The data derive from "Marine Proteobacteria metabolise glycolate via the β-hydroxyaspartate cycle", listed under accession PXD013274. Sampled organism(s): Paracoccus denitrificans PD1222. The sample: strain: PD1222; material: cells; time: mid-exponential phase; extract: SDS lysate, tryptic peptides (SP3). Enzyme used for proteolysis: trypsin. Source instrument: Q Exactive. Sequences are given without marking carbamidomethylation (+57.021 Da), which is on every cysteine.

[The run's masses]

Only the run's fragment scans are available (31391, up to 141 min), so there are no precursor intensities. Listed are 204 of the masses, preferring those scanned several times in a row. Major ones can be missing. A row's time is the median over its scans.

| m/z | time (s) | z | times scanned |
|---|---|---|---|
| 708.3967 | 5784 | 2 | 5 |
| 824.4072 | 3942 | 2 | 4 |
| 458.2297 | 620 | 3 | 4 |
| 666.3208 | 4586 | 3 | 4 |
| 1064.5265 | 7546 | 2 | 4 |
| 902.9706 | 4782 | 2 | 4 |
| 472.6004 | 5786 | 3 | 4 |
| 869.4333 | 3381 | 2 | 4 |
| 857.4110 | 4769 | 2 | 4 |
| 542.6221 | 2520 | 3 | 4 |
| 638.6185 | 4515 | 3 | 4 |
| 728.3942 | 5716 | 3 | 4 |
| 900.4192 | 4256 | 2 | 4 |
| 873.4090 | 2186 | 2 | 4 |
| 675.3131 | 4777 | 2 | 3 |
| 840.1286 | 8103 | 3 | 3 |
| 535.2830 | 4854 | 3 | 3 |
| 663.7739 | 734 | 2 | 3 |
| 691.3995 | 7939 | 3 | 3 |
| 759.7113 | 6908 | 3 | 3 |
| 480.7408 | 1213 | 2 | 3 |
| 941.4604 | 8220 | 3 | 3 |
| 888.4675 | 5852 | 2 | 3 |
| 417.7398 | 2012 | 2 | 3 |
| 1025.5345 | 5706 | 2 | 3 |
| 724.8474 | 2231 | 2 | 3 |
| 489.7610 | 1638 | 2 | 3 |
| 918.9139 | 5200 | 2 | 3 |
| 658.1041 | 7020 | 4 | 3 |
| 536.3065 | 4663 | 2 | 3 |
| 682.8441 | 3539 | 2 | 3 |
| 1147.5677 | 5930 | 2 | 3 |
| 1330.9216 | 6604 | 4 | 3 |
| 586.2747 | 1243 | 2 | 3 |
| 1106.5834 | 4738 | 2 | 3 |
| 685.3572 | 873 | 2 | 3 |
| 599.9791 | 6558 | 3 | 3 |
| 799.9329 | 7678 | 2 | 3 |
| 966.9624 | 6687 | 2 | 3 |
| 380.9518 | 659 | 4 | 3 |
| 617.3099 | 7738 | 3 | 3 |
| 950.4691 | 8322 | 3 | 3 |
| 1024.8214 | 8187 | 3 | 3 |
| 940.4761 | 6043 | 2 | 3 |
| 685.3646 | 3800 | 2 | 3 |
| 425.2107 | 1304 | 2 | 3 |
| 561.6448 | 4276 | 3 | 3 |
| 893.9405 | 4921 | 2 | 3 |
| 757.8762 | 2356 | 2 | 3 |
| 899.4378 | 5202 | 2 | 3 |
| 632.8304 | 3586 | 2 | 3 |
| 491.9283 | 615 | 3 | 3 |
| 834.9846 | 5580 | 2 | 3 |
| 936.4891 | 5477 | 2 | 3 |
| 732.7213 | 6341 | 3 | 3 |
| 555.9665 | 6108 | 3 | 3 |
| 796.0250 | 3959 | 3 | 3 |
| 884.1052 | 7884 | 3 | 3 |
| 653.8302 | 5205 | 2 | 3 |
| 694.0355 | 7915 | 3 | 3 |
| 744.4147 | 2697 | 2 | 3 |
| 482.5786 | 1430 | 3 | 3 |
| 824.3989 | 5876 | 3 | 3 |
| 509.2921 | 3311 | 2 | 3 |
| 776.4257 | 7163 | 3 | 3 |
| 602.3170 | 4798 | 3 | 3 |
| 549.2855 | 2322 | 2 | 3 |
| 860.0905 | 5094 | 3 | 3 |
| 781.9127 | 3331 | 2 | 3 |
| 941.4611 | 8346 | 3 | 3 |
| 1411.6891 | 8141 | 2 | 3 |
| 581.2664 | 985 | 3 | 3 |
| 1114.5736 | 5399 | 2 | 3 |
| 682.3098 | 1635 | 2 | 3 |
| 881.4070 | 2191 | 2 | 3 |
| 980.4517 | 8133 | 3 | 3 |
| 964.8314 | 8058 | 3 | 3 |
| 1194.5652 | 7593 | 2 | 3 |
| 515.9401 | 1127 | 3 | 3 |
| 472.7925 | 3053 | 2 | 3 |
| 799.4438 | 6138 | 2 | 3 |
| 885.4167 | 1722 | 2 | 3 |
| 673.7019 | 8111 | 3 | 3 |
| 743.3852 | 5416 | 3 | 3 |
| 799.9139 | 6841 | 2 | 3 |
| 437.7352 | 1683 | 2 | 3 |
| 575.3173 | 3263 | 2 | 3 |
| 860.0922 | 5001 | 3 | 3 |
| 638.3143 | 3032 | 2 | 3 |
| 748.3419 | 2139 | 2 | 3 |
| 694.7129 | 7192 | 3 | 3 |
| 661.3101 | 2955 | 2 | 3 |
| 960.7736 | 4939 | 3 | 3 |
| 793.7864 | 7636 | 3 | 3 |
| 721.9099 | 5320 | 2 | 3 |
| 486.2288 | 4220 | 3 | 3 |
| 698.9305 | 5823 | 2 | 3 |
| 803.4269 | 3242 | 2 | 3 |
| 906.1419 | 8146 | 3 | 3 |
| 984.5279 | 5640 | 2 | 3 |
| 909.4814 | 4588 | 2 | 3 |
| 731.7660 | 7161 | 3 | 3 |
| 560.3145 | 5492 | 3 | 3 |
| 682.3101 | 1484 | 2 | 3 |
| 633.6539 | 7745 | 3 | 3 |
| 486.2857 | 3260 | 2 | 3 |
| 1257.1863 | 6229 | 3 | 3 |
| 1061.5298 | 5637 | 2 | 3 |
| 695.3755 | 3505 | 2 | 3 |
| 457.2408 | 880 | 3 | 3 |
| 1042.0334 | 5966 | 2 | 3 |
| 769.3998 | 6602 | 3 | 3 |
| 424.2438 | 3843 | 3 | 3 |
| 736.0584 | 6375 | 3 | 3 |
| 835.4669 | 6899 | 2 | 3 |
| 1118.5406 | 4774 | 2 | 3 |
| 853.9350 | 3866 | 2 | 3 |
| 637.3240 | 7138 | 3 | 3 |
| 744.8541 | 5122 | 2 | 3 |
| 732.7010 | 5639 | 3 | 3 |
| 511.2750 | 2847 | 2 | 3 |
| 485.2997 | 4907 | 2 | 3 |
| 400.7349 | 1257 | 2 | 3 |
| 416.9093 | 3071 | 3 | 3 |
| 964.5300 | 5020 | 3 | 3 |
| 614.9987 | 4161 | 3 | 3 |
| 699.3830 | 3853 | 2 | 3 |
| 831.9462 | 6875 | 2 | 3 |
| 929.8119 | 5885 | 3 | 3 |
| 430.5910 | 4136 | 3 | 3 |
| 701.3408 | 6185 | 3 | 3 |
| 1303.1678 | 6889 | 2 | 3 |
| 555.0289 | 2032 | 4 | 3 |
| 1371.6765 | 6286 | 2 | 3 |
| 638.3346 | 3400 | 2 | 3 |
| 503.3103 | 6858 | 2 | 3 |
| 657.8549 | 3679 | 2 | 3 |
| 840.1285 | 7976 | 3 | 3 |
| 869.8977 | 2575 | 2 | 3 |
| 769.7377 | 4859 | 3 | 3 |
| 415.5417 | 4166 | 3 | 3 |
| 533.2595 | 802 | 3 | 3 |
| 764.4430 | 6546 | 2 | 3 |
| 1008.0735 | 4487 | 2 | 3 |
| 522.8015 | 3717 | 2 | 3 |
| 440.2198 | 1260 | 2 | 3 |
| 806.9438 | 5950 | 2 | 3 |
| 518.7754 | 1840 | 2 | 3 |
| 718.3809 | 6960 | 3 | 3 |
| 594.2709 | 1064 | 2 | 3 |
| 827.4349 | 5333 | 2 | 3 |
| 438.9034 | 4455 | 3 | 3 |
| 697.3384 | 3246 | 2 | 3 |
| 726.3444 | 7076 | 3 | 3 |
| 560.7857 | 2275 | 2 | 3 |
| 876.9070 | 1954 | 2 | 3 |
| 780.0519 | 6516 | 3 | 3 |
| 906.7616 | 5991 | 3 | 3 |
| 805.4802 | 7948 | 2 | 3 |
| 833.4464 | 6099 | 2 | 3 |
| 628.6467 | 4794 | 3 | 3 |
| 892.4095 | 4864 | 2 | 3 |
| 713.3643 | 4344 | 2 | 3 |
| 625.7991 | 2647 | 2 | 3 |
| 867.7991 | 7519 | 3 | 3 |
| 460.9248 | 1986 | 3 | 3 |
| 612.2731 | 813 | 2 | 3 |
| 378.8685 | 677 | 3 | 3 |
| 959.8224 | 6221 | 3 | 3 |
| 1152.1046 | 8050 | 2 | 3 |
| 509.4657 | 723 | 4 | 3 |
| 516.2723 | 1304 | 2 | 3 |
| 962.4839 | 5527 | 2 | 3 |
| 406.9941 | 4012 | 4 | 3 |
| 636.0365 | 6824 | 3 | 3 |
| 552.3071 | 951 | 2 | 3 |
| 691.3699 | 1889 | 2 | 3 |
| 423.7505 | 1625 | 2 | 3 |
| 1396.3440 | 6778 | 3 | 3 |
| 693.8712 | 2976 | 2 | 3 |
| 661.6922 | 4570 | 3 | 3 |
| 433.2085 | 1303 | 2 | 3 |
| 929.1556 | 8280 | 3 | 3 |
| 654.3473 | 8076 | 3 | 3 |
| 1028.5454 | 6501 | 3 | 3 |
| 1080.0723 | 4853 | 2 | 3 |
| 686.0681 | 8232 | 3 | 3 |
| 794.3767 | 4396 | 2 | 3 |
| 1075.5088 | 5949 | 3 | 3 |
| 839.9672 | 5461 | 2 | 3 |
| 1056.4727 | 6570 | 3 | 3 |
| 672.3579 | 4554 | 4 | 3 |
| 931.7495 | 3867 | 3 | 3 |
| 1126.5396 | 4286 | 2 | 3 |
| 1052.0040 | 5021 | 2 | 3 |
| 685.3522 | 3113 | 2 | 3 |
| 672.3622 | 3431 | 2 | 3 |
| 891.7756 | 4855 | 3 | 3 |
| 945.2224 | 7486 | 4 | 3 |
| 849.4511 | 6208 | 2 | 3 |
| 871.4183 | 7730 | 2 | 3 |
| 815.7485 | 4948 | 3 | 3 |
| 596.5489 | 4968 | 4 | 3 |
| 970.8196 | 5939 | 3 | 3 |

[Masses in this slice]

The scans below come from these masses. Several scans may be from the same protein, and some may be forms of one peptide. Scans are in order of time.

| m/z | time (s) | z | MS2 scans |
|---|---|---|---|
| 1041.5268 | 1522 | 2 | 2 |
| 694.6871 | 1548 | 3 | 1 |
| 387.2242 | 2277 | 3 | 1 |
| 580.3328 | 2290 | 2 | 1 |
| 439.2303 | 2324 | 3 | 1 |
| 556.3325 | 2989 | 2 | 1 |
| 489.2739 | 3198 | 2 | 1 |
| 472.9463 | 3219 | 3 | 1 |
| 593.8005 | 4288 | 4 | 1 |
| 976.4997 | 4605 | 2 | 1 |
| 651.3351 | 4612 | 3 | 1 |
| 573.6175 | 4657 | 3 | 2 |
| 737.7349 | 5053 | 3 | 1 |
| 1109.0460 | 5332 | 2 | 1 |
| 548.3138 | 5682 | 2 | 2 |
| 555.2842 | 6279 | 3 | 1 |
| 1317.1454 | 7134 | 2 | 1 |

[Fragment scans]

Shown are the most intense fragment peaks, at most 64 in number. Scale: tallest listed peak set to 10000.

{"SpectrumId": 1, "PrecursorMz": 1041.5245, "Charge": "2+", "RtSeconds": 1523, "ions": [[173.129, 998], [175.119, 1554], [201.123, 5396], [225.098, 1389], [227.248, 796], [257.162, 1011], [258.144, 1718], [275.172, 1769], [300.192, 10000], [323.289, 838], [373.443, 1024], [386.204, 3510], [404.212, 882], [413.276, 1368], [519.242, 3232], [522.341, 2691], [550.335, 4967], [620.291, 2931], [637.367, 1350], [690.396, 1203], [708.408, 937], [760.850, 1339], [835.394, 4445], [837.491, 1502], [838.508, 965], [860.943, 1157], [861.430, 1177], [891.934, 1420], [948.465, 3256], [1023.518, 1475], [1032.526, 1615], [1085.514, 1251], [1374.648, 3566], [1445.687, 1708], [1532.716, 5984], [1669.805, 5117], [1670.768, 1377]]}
Annotation:
- a2, 173.129
- b2, 201.123
- HS internal, 225.098
- y2-H2O, 257.162
- y2-NH3, 258.144
- y2, 275.172
- b3, 300.192
- y3-H2O, 386.204
- y3, 404.212
- b4, 413.276
- y4, 519.242
- a5, 522.341
- b5, 550.335
- y5, 620.291
- b6, 637.367
- b7-H2O, 690.396
- b7, 708.408
- y15 2+, 835.394
- y7, 861.430
- y16 2+, 891.934
- y8, 948.465
- prec-H2O 2+, 1032.526
- y9, 1085.514
- y12, 1374.648
- y13, 1445.687
- y14, 1532.716
Likeliest peptide: SLVIHSASTTHSQLTDEQK
ID confidence: 99%
Protein: O-acetylhomoserine sulfhydrolase (Pden_1933, A1B3D2)

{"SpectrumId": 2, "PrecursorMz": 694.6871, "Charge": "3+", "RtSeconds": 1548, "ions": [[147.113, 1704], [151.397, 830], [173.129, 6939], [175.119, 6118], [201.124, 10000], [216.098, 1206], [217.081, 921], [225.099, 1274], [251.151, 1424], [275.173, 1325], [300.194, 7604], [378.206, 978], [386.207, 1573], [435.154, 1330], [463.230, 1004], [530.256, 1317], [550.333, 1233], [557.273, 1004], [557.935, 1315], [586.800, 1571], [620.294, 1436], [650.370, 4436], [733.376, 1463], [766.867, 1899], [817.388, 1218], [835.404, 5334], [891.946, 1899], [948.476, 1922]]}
The same neutral mass as scan 1, at another charge and at about the same time. Shared peaks include that scan's b2, b3, b5, y2, y5, y8, y15 2+ and y16 2+.
Annotation:
- y1, 147.113
- a2, 173.129
- b2, 201.124
- SQ internal, 216.098
- TD internal, 217.081
- HS internal, 225.099
- IH internal, 251.151
- y2, 275.173
- b3, 300.194
- y3-H2O, 386.207
- b5, 550.333
- y5, 620.294
- y6, 733.376
- y14 2+, 766.867
- y15 2+, 835.404
- y16 2+, 891.946
- y8, 948.476
Likeliest peptide: SLVIHSASTTHSQLTDEQK
ID confidence: 99%
Protein: O-acetylhomoserine sulfhydrolase (Pden_1933, A1B3D2)

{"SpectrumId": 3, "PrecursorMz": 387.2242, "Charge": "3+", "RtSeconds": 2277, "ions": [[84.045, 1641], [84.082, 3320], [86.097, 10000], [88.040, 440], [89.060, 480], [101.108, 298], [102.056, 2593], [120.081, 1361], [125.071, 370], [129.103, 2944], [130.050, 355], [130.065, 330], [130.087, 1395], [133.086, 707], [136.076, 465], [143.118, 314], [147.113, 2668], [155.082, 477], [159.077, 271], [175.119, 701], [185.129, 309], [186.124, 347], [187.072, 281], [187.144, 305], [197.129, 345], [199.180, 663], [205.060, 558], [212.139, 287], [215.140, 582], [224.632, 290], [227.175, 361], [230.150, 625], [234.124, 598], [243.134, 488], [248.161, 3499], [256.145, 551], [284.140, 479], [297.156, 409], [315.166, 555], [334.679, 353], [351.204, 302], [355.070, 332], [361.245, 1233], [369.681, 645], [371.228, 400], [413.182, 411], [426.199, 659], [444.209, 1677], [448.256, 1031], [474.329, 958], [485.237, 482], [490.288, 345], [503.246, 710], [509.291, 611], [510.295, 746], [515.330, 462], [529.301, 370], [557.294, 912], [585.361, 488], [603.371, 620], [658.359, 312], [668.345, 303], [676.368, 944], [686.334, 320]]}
Annotation:
- Imm-E-H2O, 84.045
- Imm-K-NH3, 84.082
- Imm-L/I, 86.097
- a1, 101.108
- Imm-E, 102.056
- y1-H2O, 129.103
- y1-NH3, 130.087
- y1, 147.113
- GE-CO internal, 159.077
- b2, 186.124
- GE internal, 187.072
- IT-CO internal, 187.144
- IT-H2O internal, 197.129
- LI-CO internal, 199.180
- IT internal, 215.140
- LI internal, 227.175
- y2-H2O, 230.150
- EI internal, 243.134
- y2, 248.161
- b3-H2O, 297.156
- b3, 315.166
- y3, 361.245
- b4-H2O, 426.199
- b4, 444.209
- y4, 474.329
- a5, 529.301
- b5, 557.294
- y5-H2O, 585.361
- y5, 603.371
- b6, 686.334
Likeliest peptide: KGEEIELITK
ID confidence: 99%
Protein: Chorismate synthase (aroC, A1BA52)

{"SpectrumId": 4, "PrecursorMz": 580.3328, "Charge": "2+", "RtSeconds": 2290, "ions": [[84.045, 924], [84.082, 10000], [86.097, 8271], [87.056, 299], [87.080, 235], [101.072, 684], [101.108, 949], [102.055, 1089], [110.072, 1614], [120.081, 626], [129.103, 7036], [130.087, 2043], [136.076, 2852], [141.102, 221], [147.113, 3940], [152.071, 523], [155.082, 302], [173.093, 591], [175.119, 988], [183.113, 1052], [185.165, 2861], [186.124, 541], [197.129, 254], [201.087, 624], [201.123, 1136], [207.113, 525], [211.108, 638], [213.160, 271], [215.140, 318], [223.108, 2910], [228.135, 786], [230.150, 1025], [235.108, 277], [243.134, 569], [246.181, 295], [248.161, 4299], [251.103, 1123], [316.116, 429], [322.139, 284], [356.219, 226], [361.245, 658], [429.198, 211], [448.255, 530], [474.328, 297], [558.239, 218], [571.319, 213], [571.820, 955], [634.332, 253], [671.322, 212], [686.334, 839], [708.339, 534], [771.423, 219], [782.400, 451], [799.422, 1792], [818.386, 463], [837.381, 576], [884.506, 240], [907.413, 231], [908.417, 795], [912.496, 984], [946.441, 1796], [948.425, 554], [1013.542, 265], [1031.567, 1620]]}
Same neutral mass as scan 3, in a different charge state and at about the same time. Recurring here: scan 3's b2, b6, y1, y2, y3 and y4.
Annotation:
- Imm-E-H2O, 84.045
- Imm-K-NH3, 84.082
- Imm-L/I, 86.097
- a1, 101.108
- Imm-E, 102.055
- y1-H2O, 129.103
- y1-NH3, 130.087
- y1, 147.113
- b2, 186.124
- y2-H2O, 230.150
- y2, 248.161
- GEE internal, 316.116
- IEL internal, 356.219
- y3, 361.245
- GEEI internal, 429.198
- y4, 474.328
- prec-NH3 2+, 571.820
- b6, 686.334
- a7, 771.423
- b7-NH3, 782.400
- b7, 799.422
- a8, 884.506
- b8, 912.496
- b9, 1013.542
- y9, 1031.567
Likeliest peptide: KGEEIELITK
ID confidence: 99%
Protein: Chorismate synthase (aroC, A1BA52)

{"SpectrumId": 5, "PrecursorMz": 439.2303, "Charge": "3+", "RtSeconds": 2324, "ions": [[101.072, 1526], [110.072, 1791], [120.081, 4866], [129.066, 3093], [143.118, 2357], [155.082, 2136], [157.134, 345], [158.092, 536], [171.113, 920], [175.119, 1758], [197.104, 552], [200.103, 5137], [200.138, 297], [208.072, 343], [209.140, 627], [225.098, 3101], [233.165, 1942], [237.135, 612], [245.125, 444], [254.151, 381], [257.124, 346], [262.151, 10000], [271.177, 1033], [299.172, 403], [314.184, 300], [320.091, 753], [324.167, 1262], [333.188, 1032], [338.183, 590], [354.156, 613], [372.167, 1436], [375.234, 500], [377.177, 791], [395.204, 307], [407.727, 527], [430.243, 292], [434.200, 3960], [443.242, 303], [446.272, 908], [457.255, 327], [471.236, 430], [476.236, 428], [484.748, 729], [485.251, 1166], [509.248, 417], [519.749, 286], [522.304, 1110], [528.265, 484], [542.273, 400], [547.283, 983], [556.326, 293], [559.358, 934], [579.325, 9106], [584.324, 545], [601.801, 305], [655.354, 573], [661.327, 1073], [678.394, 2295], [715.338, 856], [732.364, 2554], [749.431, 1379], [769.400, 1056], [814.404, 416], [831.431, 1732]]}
Annotation:
- Imm-H, 110.072
- Imm-F, 120.081
- VA-CO internal, 143.118
- y1-NH3, 158.092
- VA internal, 171.113
- y1, 175.119
- SH-CO internal, 197.104
- HV-CO internal, 209.140
- SH internal, 225.098
- a2, 233.165
- HV internal, 237.135
- y2-NH3, 245.125
- y2, 262.151
- SHV internal, 324.167
- FSH-H2O internal, 354.156
- FSH internal, 372.167
- y3, 377.177
- SHVA internal, 395.204
- y4, 434.200
- a4, 457.255
- FSHV internal, 471.236
- y9-NH3 2+, 476.236
- y9 2+, 484.748
- b4, 485.251
- y10-NH3 2+, 519.749
- y10 2+, 528.265
- y5, 547.283
- a5, 556.326
- b5, 584.324
- y11 2+, 601.801
- b6, 655.354
- y6, 661.327
- y7-NH3, 715.338
- y7, 732.364
- b7, 769.400
- y8-NH3, 814.404
- y8, 831.431
Likeliest peptide: LFSHVANLGDSR
ID confidence: 99%
Protein: O-acetylhomoserine sulfhydrolase (Pden_1933, A1B3D2)
Probable co-eluting peptide: GAAVGFTVR/2 at m/z 439.25, with b2 129.066, b3 200.103, b4 299.172, y3 375.234, y4 522.304, y5 579.325, y6 678.394, y7 749.431

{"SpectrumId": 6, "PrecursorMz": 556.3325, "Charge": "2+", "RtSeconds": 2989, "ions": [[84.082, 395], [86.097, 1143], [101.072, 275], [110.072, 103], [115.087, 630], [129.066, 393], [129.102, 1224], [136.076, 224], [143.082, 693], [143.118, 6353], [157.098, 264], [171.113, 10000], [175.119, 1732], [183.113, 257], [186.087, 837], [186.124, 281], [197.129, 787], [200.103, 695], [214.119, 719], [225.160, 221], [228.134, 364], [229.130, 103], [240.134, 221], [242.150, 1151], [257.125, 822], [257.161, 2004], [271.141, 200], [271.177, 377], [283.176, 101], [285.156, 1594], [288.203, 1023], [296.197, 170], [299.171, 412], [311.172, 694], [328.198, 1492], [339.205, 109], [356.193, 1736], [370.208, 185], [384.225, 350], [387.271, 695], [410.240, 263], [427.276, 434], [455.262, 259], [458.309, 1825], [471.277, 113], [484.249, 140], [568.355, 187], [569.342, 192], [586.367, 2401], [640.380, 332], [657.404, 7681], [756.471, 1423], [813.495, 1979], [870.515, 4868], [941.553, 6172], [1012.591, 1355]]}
Annotation:
- Imm-L/I, 86.097
- Imm-Q, 101.072
- AA-CO internal, 115.087
- AG internal, 129.066
- GV-CO internal, 129.102
- AA internal, 143.082
- a2, 143.118
- GV internal, 157.098
- b2, 171.113
- y1, 175.119
- AGG internal, 186.087
- AQ internal, 200.103
- GGV internal, 214.119
- GVA internal, 228.134
- b3, 242.150
- AAGG internal, 257.125
- AQA internal, 271.141
- y2-NH3, 271.177
- AGGV internal, 285.156
- y2, 288.203
- b4, 299.171
- a5, 328.198
- b5, 356.193
- VAQA internal, 370.208
- y3, 387.271
- b6, 455.262
- y4, 458.309
- y10 2+, 471.277
- y5-NH3, 569.342
- y5, 586.367
- y6-NH3, 640.380
- y6, 657.404
- y7, 756.471
- y8, 813.495
- y9, 870.515
- y10, 941.553
- y11, 1012.591
Likeliest peptide: VAAGGVAQAVLR
ID confidence: 99%
Protein: Chorismate synthase (aroC, A1BA52)

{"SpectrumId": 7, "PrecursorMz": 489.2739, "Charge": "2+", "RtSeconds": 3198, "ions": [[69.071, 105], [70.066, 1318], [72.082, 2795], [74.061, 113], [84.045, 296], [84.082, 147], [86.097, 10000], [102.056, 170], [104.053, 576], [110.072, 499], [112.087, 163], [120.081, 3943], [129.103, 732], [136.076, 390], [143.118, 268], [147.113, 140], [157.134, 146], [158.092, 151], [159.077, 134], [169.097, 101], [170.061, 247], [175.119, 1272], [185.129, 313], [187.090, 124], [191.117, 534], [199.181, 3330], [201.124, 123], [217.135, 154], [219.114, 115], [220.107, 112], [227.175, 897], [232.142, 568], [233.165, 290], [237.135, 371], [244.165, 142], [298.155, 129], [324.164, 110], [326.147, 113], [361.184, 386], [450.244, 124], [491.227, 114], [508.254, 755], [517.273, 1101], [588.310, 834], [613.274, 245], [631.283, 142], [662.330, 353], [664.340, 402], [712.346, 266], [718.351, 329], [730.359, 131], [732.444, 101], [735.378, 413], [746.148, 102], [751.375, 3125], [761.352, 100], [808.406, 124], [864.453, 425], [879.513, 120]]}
Annotation:
- Imm-V, 72.082
- Imm-E-H2O, 84.045
- Imm-L/I, 86.097
- Imm-E, 102.056
- Imm-R-NH3, 112.087
- Imm-F, 120.081
- y1-NH3, 158.092
- y1, 175.119
- a2, 199.181
- LS internal, 201.124
- b2, 227.175
- y2, 232.142
- y6-NH3 2+, 324.164
- y3, 361.184
- y4-NH3, 491.227
- y4, 508.254
- y6, 664.340
- y7, 751.375
- y8, 864.453
Likeliest peptide: ILSGVFEGR
ID confidence: 99%
Protein: Chorismate synthase (aroC, A1BA52)

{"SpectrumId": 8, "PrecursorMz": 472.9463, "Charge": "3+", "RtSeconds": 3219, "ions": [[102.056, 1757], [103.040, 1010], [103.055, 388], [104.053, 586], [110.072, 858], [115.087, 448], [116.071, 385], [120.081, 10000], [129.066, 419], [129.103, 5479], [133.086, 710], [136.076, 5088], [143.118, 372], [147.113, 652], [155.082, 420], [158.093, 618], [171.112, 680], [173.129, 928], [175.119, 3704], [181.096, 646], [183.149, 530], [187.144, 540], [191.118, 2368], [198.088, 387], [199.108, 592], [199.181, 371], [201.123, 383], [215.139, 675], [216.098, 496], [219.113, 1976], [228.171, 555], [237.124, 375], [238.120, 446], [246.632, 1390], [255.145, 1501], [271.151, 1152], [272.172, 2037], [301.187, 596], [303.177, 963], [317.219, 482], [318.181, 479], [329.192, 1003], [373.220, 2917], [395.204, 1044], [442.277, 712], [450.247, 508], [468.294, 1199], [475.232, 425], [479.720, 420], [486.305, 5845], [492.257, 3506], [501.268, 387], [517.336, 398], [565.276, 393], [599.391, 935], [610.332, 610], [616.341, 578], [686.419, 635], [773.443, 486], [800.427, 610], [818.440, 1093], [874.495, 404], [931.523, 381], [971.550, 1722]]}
Annotation:
- Imm-F, 120.081
- AV-CO internal, 143.118
- y1-NH3, 158.093
- AV internal, 171.112
- SI-CO internal, 173.129
- y1, 175.119
- PT-H2O internal, 181.096
- LT-CO internal, 187.144
- a2, 191.118
- PT internal, 199.108
- SI internal, 201.123
- LT internal, 215.139
- b2, 219.113
- VK internal, 228.171
- y2-NH3, 255.145
- y2, 272.172
- b3, 318.181
- y3, 373.220
- y4-H2O, 468.294
- y4, 486.305
- y5, 599.391
- y6, 686.419
- b8-H2O, 800.427
- b8, 818.440
- y8, 874.495
- b9, 931.523
- y9, 971.550
Likeliest peptide: FAVKPTSSILTPR
ID confidence: 99%
Protein: Chorismate synthase (aroC, A1BA52)

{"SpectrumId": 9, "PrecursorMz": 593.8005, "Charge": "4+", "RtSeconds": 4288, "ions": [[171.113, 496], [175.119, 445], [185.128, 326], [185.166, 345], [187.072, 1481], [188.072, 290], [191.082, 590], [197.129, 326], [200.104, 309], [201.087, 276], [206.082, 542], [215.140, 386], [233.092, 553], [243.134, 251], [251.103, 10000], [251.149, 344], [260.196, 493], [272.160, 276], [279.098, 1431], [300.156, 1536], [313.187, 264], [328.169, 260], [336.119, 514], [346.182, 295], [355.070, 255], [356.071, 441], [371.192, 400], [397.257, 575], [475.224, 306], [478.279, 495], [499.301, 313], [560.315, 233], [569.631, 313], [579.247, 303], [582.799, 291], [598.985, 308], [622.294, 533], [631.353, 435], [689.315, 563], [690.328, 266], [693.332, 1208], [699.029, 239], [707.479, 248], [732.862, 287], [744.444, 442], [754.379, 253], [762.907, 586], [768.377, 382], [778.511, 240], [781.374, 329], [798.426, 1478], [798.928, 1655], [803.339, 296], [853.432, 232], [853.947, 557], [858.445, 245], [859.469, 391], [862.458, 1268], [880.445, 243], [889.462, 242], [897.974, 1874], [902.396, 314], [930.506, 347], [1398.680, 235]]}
Annotation:
- IA internal, 185.128
- GE internal, 187.072
- AQ internal, 200.104
- EI-CO internal, 215.140
- EI internal, 243.134
- a2, 251.103
- HL internal, 251.149
- y2, 260.196
- b2, 279.098
- IAQ internal, 313.187
- b3, 336.119
- GEIA internal, 371.192
- y3, 397.257
- y4, 560.315
- y16 3+, 598.985
- y5, 631.353
- y6, 744.444
- y13 2+, 762.907
- y14 2+, 798.426
- y14 2+ isotope, 798.928
- y15-NH3 2+, 853.947
- y7, 859.469
- y15 2+, 862.458
- y16-NH3 2+, 889.462
- y16 2+, 897.974
- y8, 930.506
Likeliest peptide: DYGEIAQAFRPGHADIAYHLK
ID confidence: 99%
Protein: Chorismate synthase (aroC, A1BA52)
Probable co-eluting peptide: VAEYPTINTVAFEGNR/3 at m/z 594.30, with b2 171.113, y1 175.119, b3 300.156, y3 346.182, y4 475.224, y5 622.294, y6 693.332

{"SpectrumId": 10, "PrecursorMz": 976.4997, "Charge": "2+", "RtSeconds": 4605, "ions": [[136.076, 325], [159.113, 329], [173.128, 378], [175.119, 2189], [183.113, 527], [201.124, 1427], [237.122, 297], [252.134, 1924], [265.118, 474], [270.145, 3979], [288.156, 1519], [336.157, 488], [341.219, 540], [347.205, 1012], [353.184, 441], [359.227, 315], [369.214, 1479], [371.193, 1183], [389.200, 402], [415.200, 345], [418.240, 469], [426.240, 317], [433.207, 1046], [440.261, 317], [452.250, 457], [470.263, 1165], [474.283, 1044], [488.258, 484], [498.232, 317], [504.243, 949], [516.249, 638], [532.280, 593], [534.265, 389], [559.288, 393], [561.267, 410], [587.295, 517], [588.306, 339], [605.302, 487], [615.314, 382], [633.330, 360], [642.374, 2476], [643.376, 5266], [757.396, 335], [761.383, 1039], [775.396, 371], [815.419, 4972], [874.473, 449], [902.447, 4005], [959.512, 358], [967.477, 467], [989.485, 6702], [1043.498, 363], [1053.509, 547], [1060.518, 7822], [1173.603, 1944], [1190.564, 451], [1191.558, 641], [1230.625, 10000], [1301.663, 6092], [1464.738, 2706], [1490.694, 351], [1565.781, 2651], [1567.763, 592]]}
Annotation:
- Imm-Y, 136.076
- a2, 173.128
- y1, 175.119
- b2-H2O, 183.113
- b2, 201.124
- TY-CO internal, 237.122
- TY internal, 265.118
- b3-H2O, 270.145
- b3, 288.156
- TYA internal, 336.157
- y3, 347.205
- b4-H2O, 369.214
- y4, 418.240
- b5-H2O, 470.263
- y5, 532.280
- b6-H2O, 633.330
- b8-H2O, 761.383
- y7, 815.419
- b9-H2O, 874.473
- y8, 902.447
- y9, 989.485
- y10-NH3, 1043.498
- y10, 1060.518
- y11, 1173.603
- y12, 1230.625
- y13, 1301.663
- y14, 1464.738
- y15, 1565.781
Likeliest peptide: VTSVTYAGLASSPWNATAR
ID confidence: 99%
Protein: O-acetylhomoserine sulfhydrolase (Pden_1933, A1B3D2)

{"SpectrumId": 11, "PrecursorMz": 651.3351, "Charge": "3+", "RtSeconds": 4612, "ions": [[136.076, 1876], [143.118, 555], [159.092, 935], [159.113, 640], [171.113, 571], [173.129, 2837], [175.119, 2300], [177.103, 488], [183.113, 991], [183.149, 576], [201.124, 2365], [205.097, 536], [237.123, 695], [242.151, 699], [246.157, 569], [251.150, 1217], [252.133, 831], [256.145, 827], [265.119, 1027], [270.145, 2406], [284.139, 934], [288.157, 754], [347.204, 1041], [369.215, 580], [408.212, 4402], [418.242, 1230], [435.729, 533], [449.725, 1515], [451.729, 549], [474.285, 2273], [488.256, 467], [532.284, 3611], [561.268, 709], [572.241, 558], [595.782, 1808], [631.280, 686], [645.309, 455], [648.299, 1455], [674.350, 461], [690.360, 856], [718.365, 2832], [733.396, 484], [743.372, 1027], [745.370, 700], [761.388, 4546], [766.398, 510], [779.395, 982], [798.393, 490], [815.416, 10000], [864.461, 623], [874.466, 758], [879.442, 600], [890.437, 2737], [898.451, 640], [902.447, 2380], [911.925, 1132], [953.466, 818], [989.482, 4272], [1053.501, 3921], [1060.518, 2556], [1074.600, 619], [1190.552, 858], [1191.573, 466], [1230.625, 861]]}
The same neutral mass as scan 10, at another charge and at about the same time. The peaks in common include scan 10's y3, y4, y5, y7, y8, y9, y10 and y12.
Annotation:
- Imm-Y, 136.076
- GL-CO internal, 143.118
- Imm-W, 159.092
- GL internal, 171.113
- a2, 173.129
- y1, 175.119
- b2-H2O, 183.113
- b2, 201.124
- TY-CO internal, 237.123
- AGL internal, 242.151
- y2, 246.157
- PW-CO internal, 256.145
- TY internal, 265.119
- b3-H2O, 270.145
- PW internal, 284.139
- b3, 288.157
- y3, 347.204
- b4-H2O, 369.215
- y7 2+, 408.212
- y4, 418.242
- y8 2+, 451.729
- y5, 532.284
- y6, 718.365
- b8-H2O, 761.388
- b8, 779.395
- y7-NH3, 798.393
- y7, 815.416
- b9-H2O, 874.466
- y8, 902.447
- y9, 989.482
- y10, 1060.518
- y12, 1230.625
Likeliest peptide: VTSVTYAGLASSPWNATAR
ID confidence: 99%
Protein: O-acetylhomoserine sulfhydrolase (Pden_1933, A1B3D2)
Probable co-eluting peptide: KGFEADLHYEATDWLR/3 at m/z 650.98, with y3 474.285, b6 648.299, y5 690.360, y7 890.437, y8 1053.501, b10 1190.552

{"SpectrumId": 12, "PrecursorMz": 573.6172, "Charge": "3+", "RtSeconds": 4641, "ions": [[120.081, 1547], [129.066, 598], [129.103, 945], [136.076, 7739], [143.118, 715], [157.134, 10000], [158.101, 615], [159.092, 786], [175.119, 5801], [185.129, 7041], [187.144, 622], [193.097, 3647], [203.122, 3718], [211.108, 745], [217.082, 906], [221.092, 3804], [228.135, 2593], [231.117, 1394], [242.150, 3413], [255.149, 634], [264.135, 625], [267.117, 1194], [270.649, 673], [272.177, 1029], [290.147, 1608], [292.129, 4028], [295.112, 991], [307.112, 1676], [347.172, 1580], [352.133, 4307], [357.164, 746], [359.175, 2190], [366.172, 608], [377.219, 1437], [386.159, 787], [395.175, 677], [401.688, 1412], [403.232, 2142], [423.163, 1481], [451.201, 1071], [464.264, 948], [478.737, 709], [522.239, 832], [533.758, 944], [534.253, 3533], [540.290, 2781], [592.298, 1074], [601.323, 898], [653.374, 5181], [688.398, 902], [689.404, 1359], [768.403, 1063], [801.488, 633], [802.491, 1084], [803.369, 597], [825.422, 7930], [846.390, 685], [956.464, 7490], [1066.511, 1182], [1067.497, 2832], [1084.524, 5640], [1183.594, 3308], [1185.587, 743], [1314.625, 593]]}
Annotation:
- AG internal, 129.066
- Imm-Y, 136.076
- a2, 157.134
- y1, 175.119
- b2, 185.129
- GY-CO internal, 193.097
- MV-CO internal, 203.122
- GY internal, 221.092
- VQ internal, 228.135
- MV internal, 231.117
- b3, 242.150
- YM-CO internal, 267.117
- y4 2+, 270.649
- y2, 290.147
- AGY internal, 292.129
- YM internal, 295.112
- GYM internal, 352.133
- MVQ internal, 359.175
- y3, 403.232
- GYMV internal, 451.201
- y8 2+, 478.737
- YMVQ internal, 522.239
- y9-H2O 2+, 533.758
- y9-NH3 2+, 534.253
- y4, 540.290
- y10 2+, 592.298
- y5, 653.374
- y6, 768.403
- y7, 825.422
- y8, 956.464
- y9-H2O, 1066.511
- y9-NH3, 1067.497
- y9, 1084.524
- y10, 1183.594
- y11, 1314.625
Likeliest peptide: IAGYMVQMGDLHLDR
ID confidence: 99%
Protein: Chorismate synthase (aroC, A1BA52)

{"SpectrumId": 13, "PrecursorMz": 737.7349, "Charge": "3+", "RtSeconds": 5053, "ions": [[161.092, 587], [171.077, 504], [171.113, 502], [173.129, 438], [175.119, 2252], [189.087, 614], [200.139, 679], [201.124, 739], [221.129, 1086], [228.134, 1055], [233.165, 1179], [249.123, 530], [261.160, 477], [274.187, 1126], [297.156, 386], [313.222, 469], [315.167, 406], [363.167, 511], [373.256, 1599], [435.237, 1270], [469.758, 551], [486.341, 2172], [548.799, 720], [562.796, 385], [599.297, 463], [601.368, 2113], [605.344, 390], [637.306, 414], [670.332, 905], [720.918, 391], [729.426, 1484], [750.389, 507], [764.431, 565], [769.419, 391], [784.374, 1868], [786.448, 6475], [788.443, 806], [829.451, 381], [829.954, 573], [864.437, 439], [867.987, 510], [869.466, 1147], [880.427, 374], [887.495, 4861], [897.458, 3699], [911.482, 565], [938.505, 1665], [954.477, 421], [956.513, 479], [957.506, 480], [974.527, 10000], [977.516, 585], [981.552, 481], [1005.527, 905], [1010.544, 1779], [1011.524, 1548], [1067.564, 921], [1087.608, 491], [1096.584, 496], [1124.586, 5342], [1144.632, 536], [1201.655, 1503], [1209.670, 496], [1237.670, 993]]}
Annotation:
- ST-CO internal, 161.092
- ST-H2O internal, 171.077
- GI internal, 171.113
- LS-CO internal, 173.129
- y1, 175.119
- ST internal, 189.087
- LS internal, 201.124
- GGI internal, 228.134
- a2, 233.165
- b2, 261.160
- y2, 274.187
- LSN-H2O internal, 297.156
- LSN internal, 315.167
- y3, 373.256
- y4, 486.341
- b12 2+, 562.796
- b5, 599.297
- y5, 601.368
- b6, 670.332
- y6, 729.426
- y7-NH3, 769.419
- b8, 784.374
- y7, 786.448
- a9, 869.466
- b9-NH3, 880.427
- y8, 887.495
- b9, 897.458
- y9-H2O, 956.513
- y9-NH3, 957.506
- y9, 974.527
- b10, 1010.544
- b11, 1067.564
- y10, 1087.608
- a12, 1096.584
- b12, 1124.586
- y11, 1144.632
- y12, 1201.655
- a13, 1209.670
- b13, 1237.670
Likeliest peptide: FLSNHAGGILGGISTGQDIVVR
ID confidence: 99%
Protein: Chorismate synthase (aroC, A1BA52)

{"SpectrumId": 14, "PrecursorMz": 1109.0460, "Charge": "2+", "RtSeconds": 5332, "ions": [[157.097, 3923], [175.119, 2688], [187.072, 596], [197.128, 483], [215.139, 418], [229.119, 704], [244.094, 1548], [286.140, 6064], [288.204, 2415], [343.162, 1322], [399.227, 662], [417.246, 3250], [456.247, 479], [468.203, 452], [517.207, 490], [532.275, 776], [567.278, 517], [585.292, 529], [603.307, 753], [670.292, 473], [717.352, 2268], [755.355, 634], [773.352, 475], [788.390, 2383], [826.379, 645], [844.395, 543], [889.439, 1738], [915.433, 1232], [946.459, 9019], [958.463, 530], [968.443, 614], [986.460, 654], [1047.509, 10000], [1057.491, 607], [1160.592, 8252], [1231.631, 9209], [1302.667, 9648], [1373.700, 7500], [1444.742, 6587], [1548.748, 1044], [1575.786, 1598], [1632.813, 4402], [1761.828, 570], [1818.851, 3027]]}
Annotation:
- b2, 157.097
- y1, 175.119
- GE internal, 187.072
- LT-H2O internal, 197.128
- LT internal, 215.139
- VE internal, 229.119
- GEG internal, 244.094
- b3, 286.140
- y2, 288.204
- b4, 399.227
- y3, 417.246
- b5, 456.247
- y4, 532.275
- b6-H2O, 567.278
- b6, 585.292
- y5, 603.307
- y6, 717.352
- b8, 773.352
- y7, 788.390
- b9-H2O, 826.379
- b9, 844.395
- y8, 889.439
- b10, 915.433
- y9, 946.459
- a11, 958.463
- b11-H2O, 968.443
- b11, 986.460
- y10, 1047.509
- b12, 1057.491
- y11, 1160.592
- y12, 1231.631
- y13, 1302.667
- y14, 1373.700
- y15, 1444.742
- y16, 1575.786
- y17, 1632.813
- y18, 1761.828
- y19, 1818.851
Likeliest peptide: GVEIGEGMAAAALTGTANADEIR
ID confidence: 99%
Protein: Chorismate synthase (aroC, A1BA52)

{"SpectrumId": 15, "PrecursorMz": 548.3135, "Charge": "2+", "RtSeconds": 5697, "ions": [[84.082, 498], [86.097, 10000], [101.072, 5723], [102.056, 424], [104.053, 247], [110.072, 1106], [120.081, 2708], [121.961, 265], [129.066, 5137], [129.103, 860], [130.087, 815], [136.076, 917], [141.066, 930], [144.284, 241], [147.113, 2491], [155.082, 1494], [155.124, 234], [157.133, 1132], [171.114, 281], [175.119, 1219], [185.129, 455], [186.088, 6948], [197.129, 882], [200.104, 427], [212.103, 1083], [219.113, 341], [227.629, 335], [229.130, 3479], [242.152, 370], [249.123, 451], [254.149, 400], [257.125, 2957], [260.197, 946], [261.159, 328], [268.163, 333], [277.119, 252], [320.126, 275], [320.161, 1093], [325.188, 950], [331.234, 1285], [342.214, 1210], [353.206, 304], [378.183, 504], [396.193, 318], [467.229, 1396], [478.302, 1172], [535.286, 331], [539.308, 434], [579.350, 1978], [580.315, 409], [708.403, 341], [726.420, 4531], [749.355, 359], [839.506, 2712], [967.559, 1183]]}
Annotation:
- Imm-K-NH3, 84.082
- Imm-L/I, 86.097
- a2, 101.072
- Imm-F, 120.081
- b2, 129.066
- y1-H2O, 129.103
- y1-NH3, 130.087
- y1, 147.113
- AL-CO internal, 157.133
- AL internal, 185.129
- b3, 186.088
- AGA internal, 200.104
- FA internal, 219.113
- a4, 229.130
- GAL internal, 242.152
- FT internal, 249.123
- b4, 257.125
- y2, 260.197
- LF internal, 261.159
- TFA internal, 320.161
- y3, 331.234
- FTF-H2O internal, 378.183
- FTF internal, 396.193
- FTFA internal, 467.229
- y4, 478.302
- prec-H2O 2+, 539.308
- y5, 579.350
- y6-H2O, 708.403
- y6, 726.420
- y7, 839.506
- y9, 967.559
Likeliest peptide: GAGALFTFAIK
ID confidence: 99%
Protein: O-acetylhomoserine sulfhydrolase (Pden_1933, A1B3D2)

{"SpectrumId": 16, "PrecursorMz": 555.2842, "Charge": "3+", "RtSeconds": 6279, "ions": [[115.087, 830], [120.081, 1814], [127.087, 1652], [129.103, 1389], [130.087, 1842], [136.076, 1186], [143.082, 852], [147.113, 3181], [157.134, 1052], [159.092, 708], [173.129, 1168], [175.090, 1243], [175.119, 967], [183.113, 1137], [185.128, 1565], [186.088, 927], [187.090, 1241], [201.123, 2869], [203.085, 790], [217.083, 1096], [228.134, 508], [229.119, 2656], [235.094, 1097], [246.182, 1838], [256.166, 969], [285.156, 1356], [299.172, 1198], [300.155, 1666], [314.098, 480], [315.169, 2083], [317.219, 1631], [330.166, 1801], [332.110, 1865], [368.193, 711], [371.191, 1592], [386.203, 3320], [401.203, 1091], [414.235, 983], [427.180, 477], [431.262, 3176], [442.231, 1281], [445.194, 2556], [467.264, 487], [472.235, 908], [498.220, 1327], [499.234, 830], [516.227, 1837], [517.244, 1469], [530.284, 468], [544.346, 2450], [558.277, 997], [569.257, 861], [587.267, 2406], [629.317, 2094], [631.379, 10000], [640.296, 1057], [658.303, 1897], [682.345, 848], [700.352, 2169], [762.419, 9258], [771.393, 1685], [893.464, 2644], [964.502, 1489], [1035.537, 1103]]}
Annotation:
- AA-CO internal, 115.087
- y1-H2O, 129.103
- y1-NH3, 130.087
- AA internal, 143.082
- y1, 147.113
- LA-CO internal, 157.134
- AM-CO internal, 175.090
- LA internal, 185.128
- NA internal, 186.088
- a2, 201.123
- AM internal, 203.085
- DT internal, 217.083
- IN internal, 228.134
- b2, 229.119
- y2, 246.182
- LAA internal, 256.166
- NAV internal, 285.156
- INA internal, 299.172
- DLA internal, 300.155
- DTD-H2O internal, 314.098
- SIN internal, 315.169
- y3, 317.219
- b3, 330.166
- DTD internal, 332.110
- DLAA internal, 371.191
- SINA internal, 386.203
- TDLA internal, 401.203
- y4-NH3, 414.235
- b4-H2O, 427.180
- y4, 431.262
- b4, 445.194
- a5, 530.284
- y5, 544.346
- b5, 558.277
- b6, 629.317
- y6, 631.379
- b7-H2O, 682.345
- b7, 700.352
- y7, 762.419
- b8, 771.393
- y8, 893.464
- y9, 964.502
- y10, 1035.537
Likeliest peptide: LDTDLAAAMMSINAVK
ID confidence: 99%
Protein: Chorismate synthase (aroC, A1BA52)

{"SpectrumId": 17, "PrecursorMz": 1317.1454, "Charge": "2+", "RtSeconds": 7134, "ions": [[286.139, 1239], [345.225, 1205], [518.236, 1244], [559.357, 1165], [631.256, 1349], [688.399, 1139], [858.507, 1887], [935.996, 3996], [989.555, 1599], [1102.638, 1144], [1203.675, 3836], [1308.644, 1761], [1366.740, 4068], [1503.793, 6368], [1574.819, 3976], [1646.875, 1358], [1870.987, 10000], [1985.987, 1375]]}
Annotation:
- b3, 286.139
- y3, 345.225
- b5, 518.236
- y5, 559.357
- b6-H2O, 631.256
- y6, 688.399
- y8, 858.507
- y17 2+, 935.996
- y9, 989.555
- y10, 1102.638
- y11, 1203.675
- prec-NH3 2+, 1308.644
- y12, 1366.740
- y13, 1503.793
- y14, 1574.819
- y17, 1870.987
Likeliest peptide: DLGMTMNPQAAHYTLMGIETLGLR
ID confidence: 99%
Protein: O-acetylhomoserine sulfhydrolase (Pden_1933, A1B3D2)

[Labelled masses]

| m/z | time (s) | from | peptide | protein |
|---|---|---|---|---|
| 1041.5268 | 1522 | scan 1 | SLVIHSASTTHSQLTDEQK | O-acetylhomoserine sulfhydrolase (A1B3D2) |
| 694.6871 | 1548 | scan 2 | SLVIHSASTTHSQLTDEQK | O-acetylhomoserine sulfhydrolase (A1B3D2) |
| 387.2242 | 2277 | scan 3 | KGEEIELITK | aroC |
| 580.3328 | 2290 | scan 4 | KGEEIELITK | aroC |
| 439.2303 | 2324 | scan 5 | LFSHVANLGDSR | O-acetylhomoserine sulfhydrolase (A1B3D2) |
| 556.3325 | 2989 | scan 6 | VAAGGVAQAVLR | aroC |
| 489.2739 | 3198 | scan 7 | ILSGVFEGR | aroC |
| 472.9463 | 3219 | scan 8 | FAVKPTSSILTPR | aroC |
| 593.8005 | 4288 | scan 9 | DYGEIAQAFRPGHADIAYHLK | aroC |
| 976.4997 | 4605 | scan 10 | VTSVTYAGLASSPWNATAR | O-acetylhomoserine sulfhydrolase (A1B3D2) |
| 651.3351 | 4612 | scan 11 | VTSVTYAGLASSPWNATAR | O-acetylhomoserine sulfhydrolase (A1B3D2) |
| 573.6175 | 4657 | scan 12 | IAGYMVQMGDLHLDR | aroC |
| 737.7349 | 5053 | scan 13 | FLSNHAGGILGGISTGQDIVVR | aroC |
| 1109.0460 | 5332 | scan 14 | GVEIGEGMAAAALTGTANADEIR | aroC |
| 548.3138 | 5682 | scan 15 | GAGALFTFAIK | O-acetylhomoserine sulfhydrolase (A1B3D2) |
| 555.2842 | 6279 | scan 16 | LDTDLAAAMMSINAVK | aroC |
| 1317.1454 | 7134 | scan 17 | DLGMTMNPQAAHYTLMGIETLGLR | O-acetylhomoserine sulfhydrolase (A1B3D2) |

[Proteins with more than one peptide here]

- Scans 1, 2, 5, 10, 11, 15 and 17: 5 peptides of O-acetylhomoserine sulfhydrolase (Pden_1933, A1B3D2). These scans cover residues 270-293, 314-332, 338-348 and 363-393 of its 428 residues.
- Scans 3, 4, 6, 7, 8, 9, 12, 13, 14 and 16: 9 peptides of Chorismate synthase (aroC, A1BA52). These scans cover residues 67-75, 94-114, 135-146, 154-168, 229-267, 275-309 and 315-324 of its 366 residues.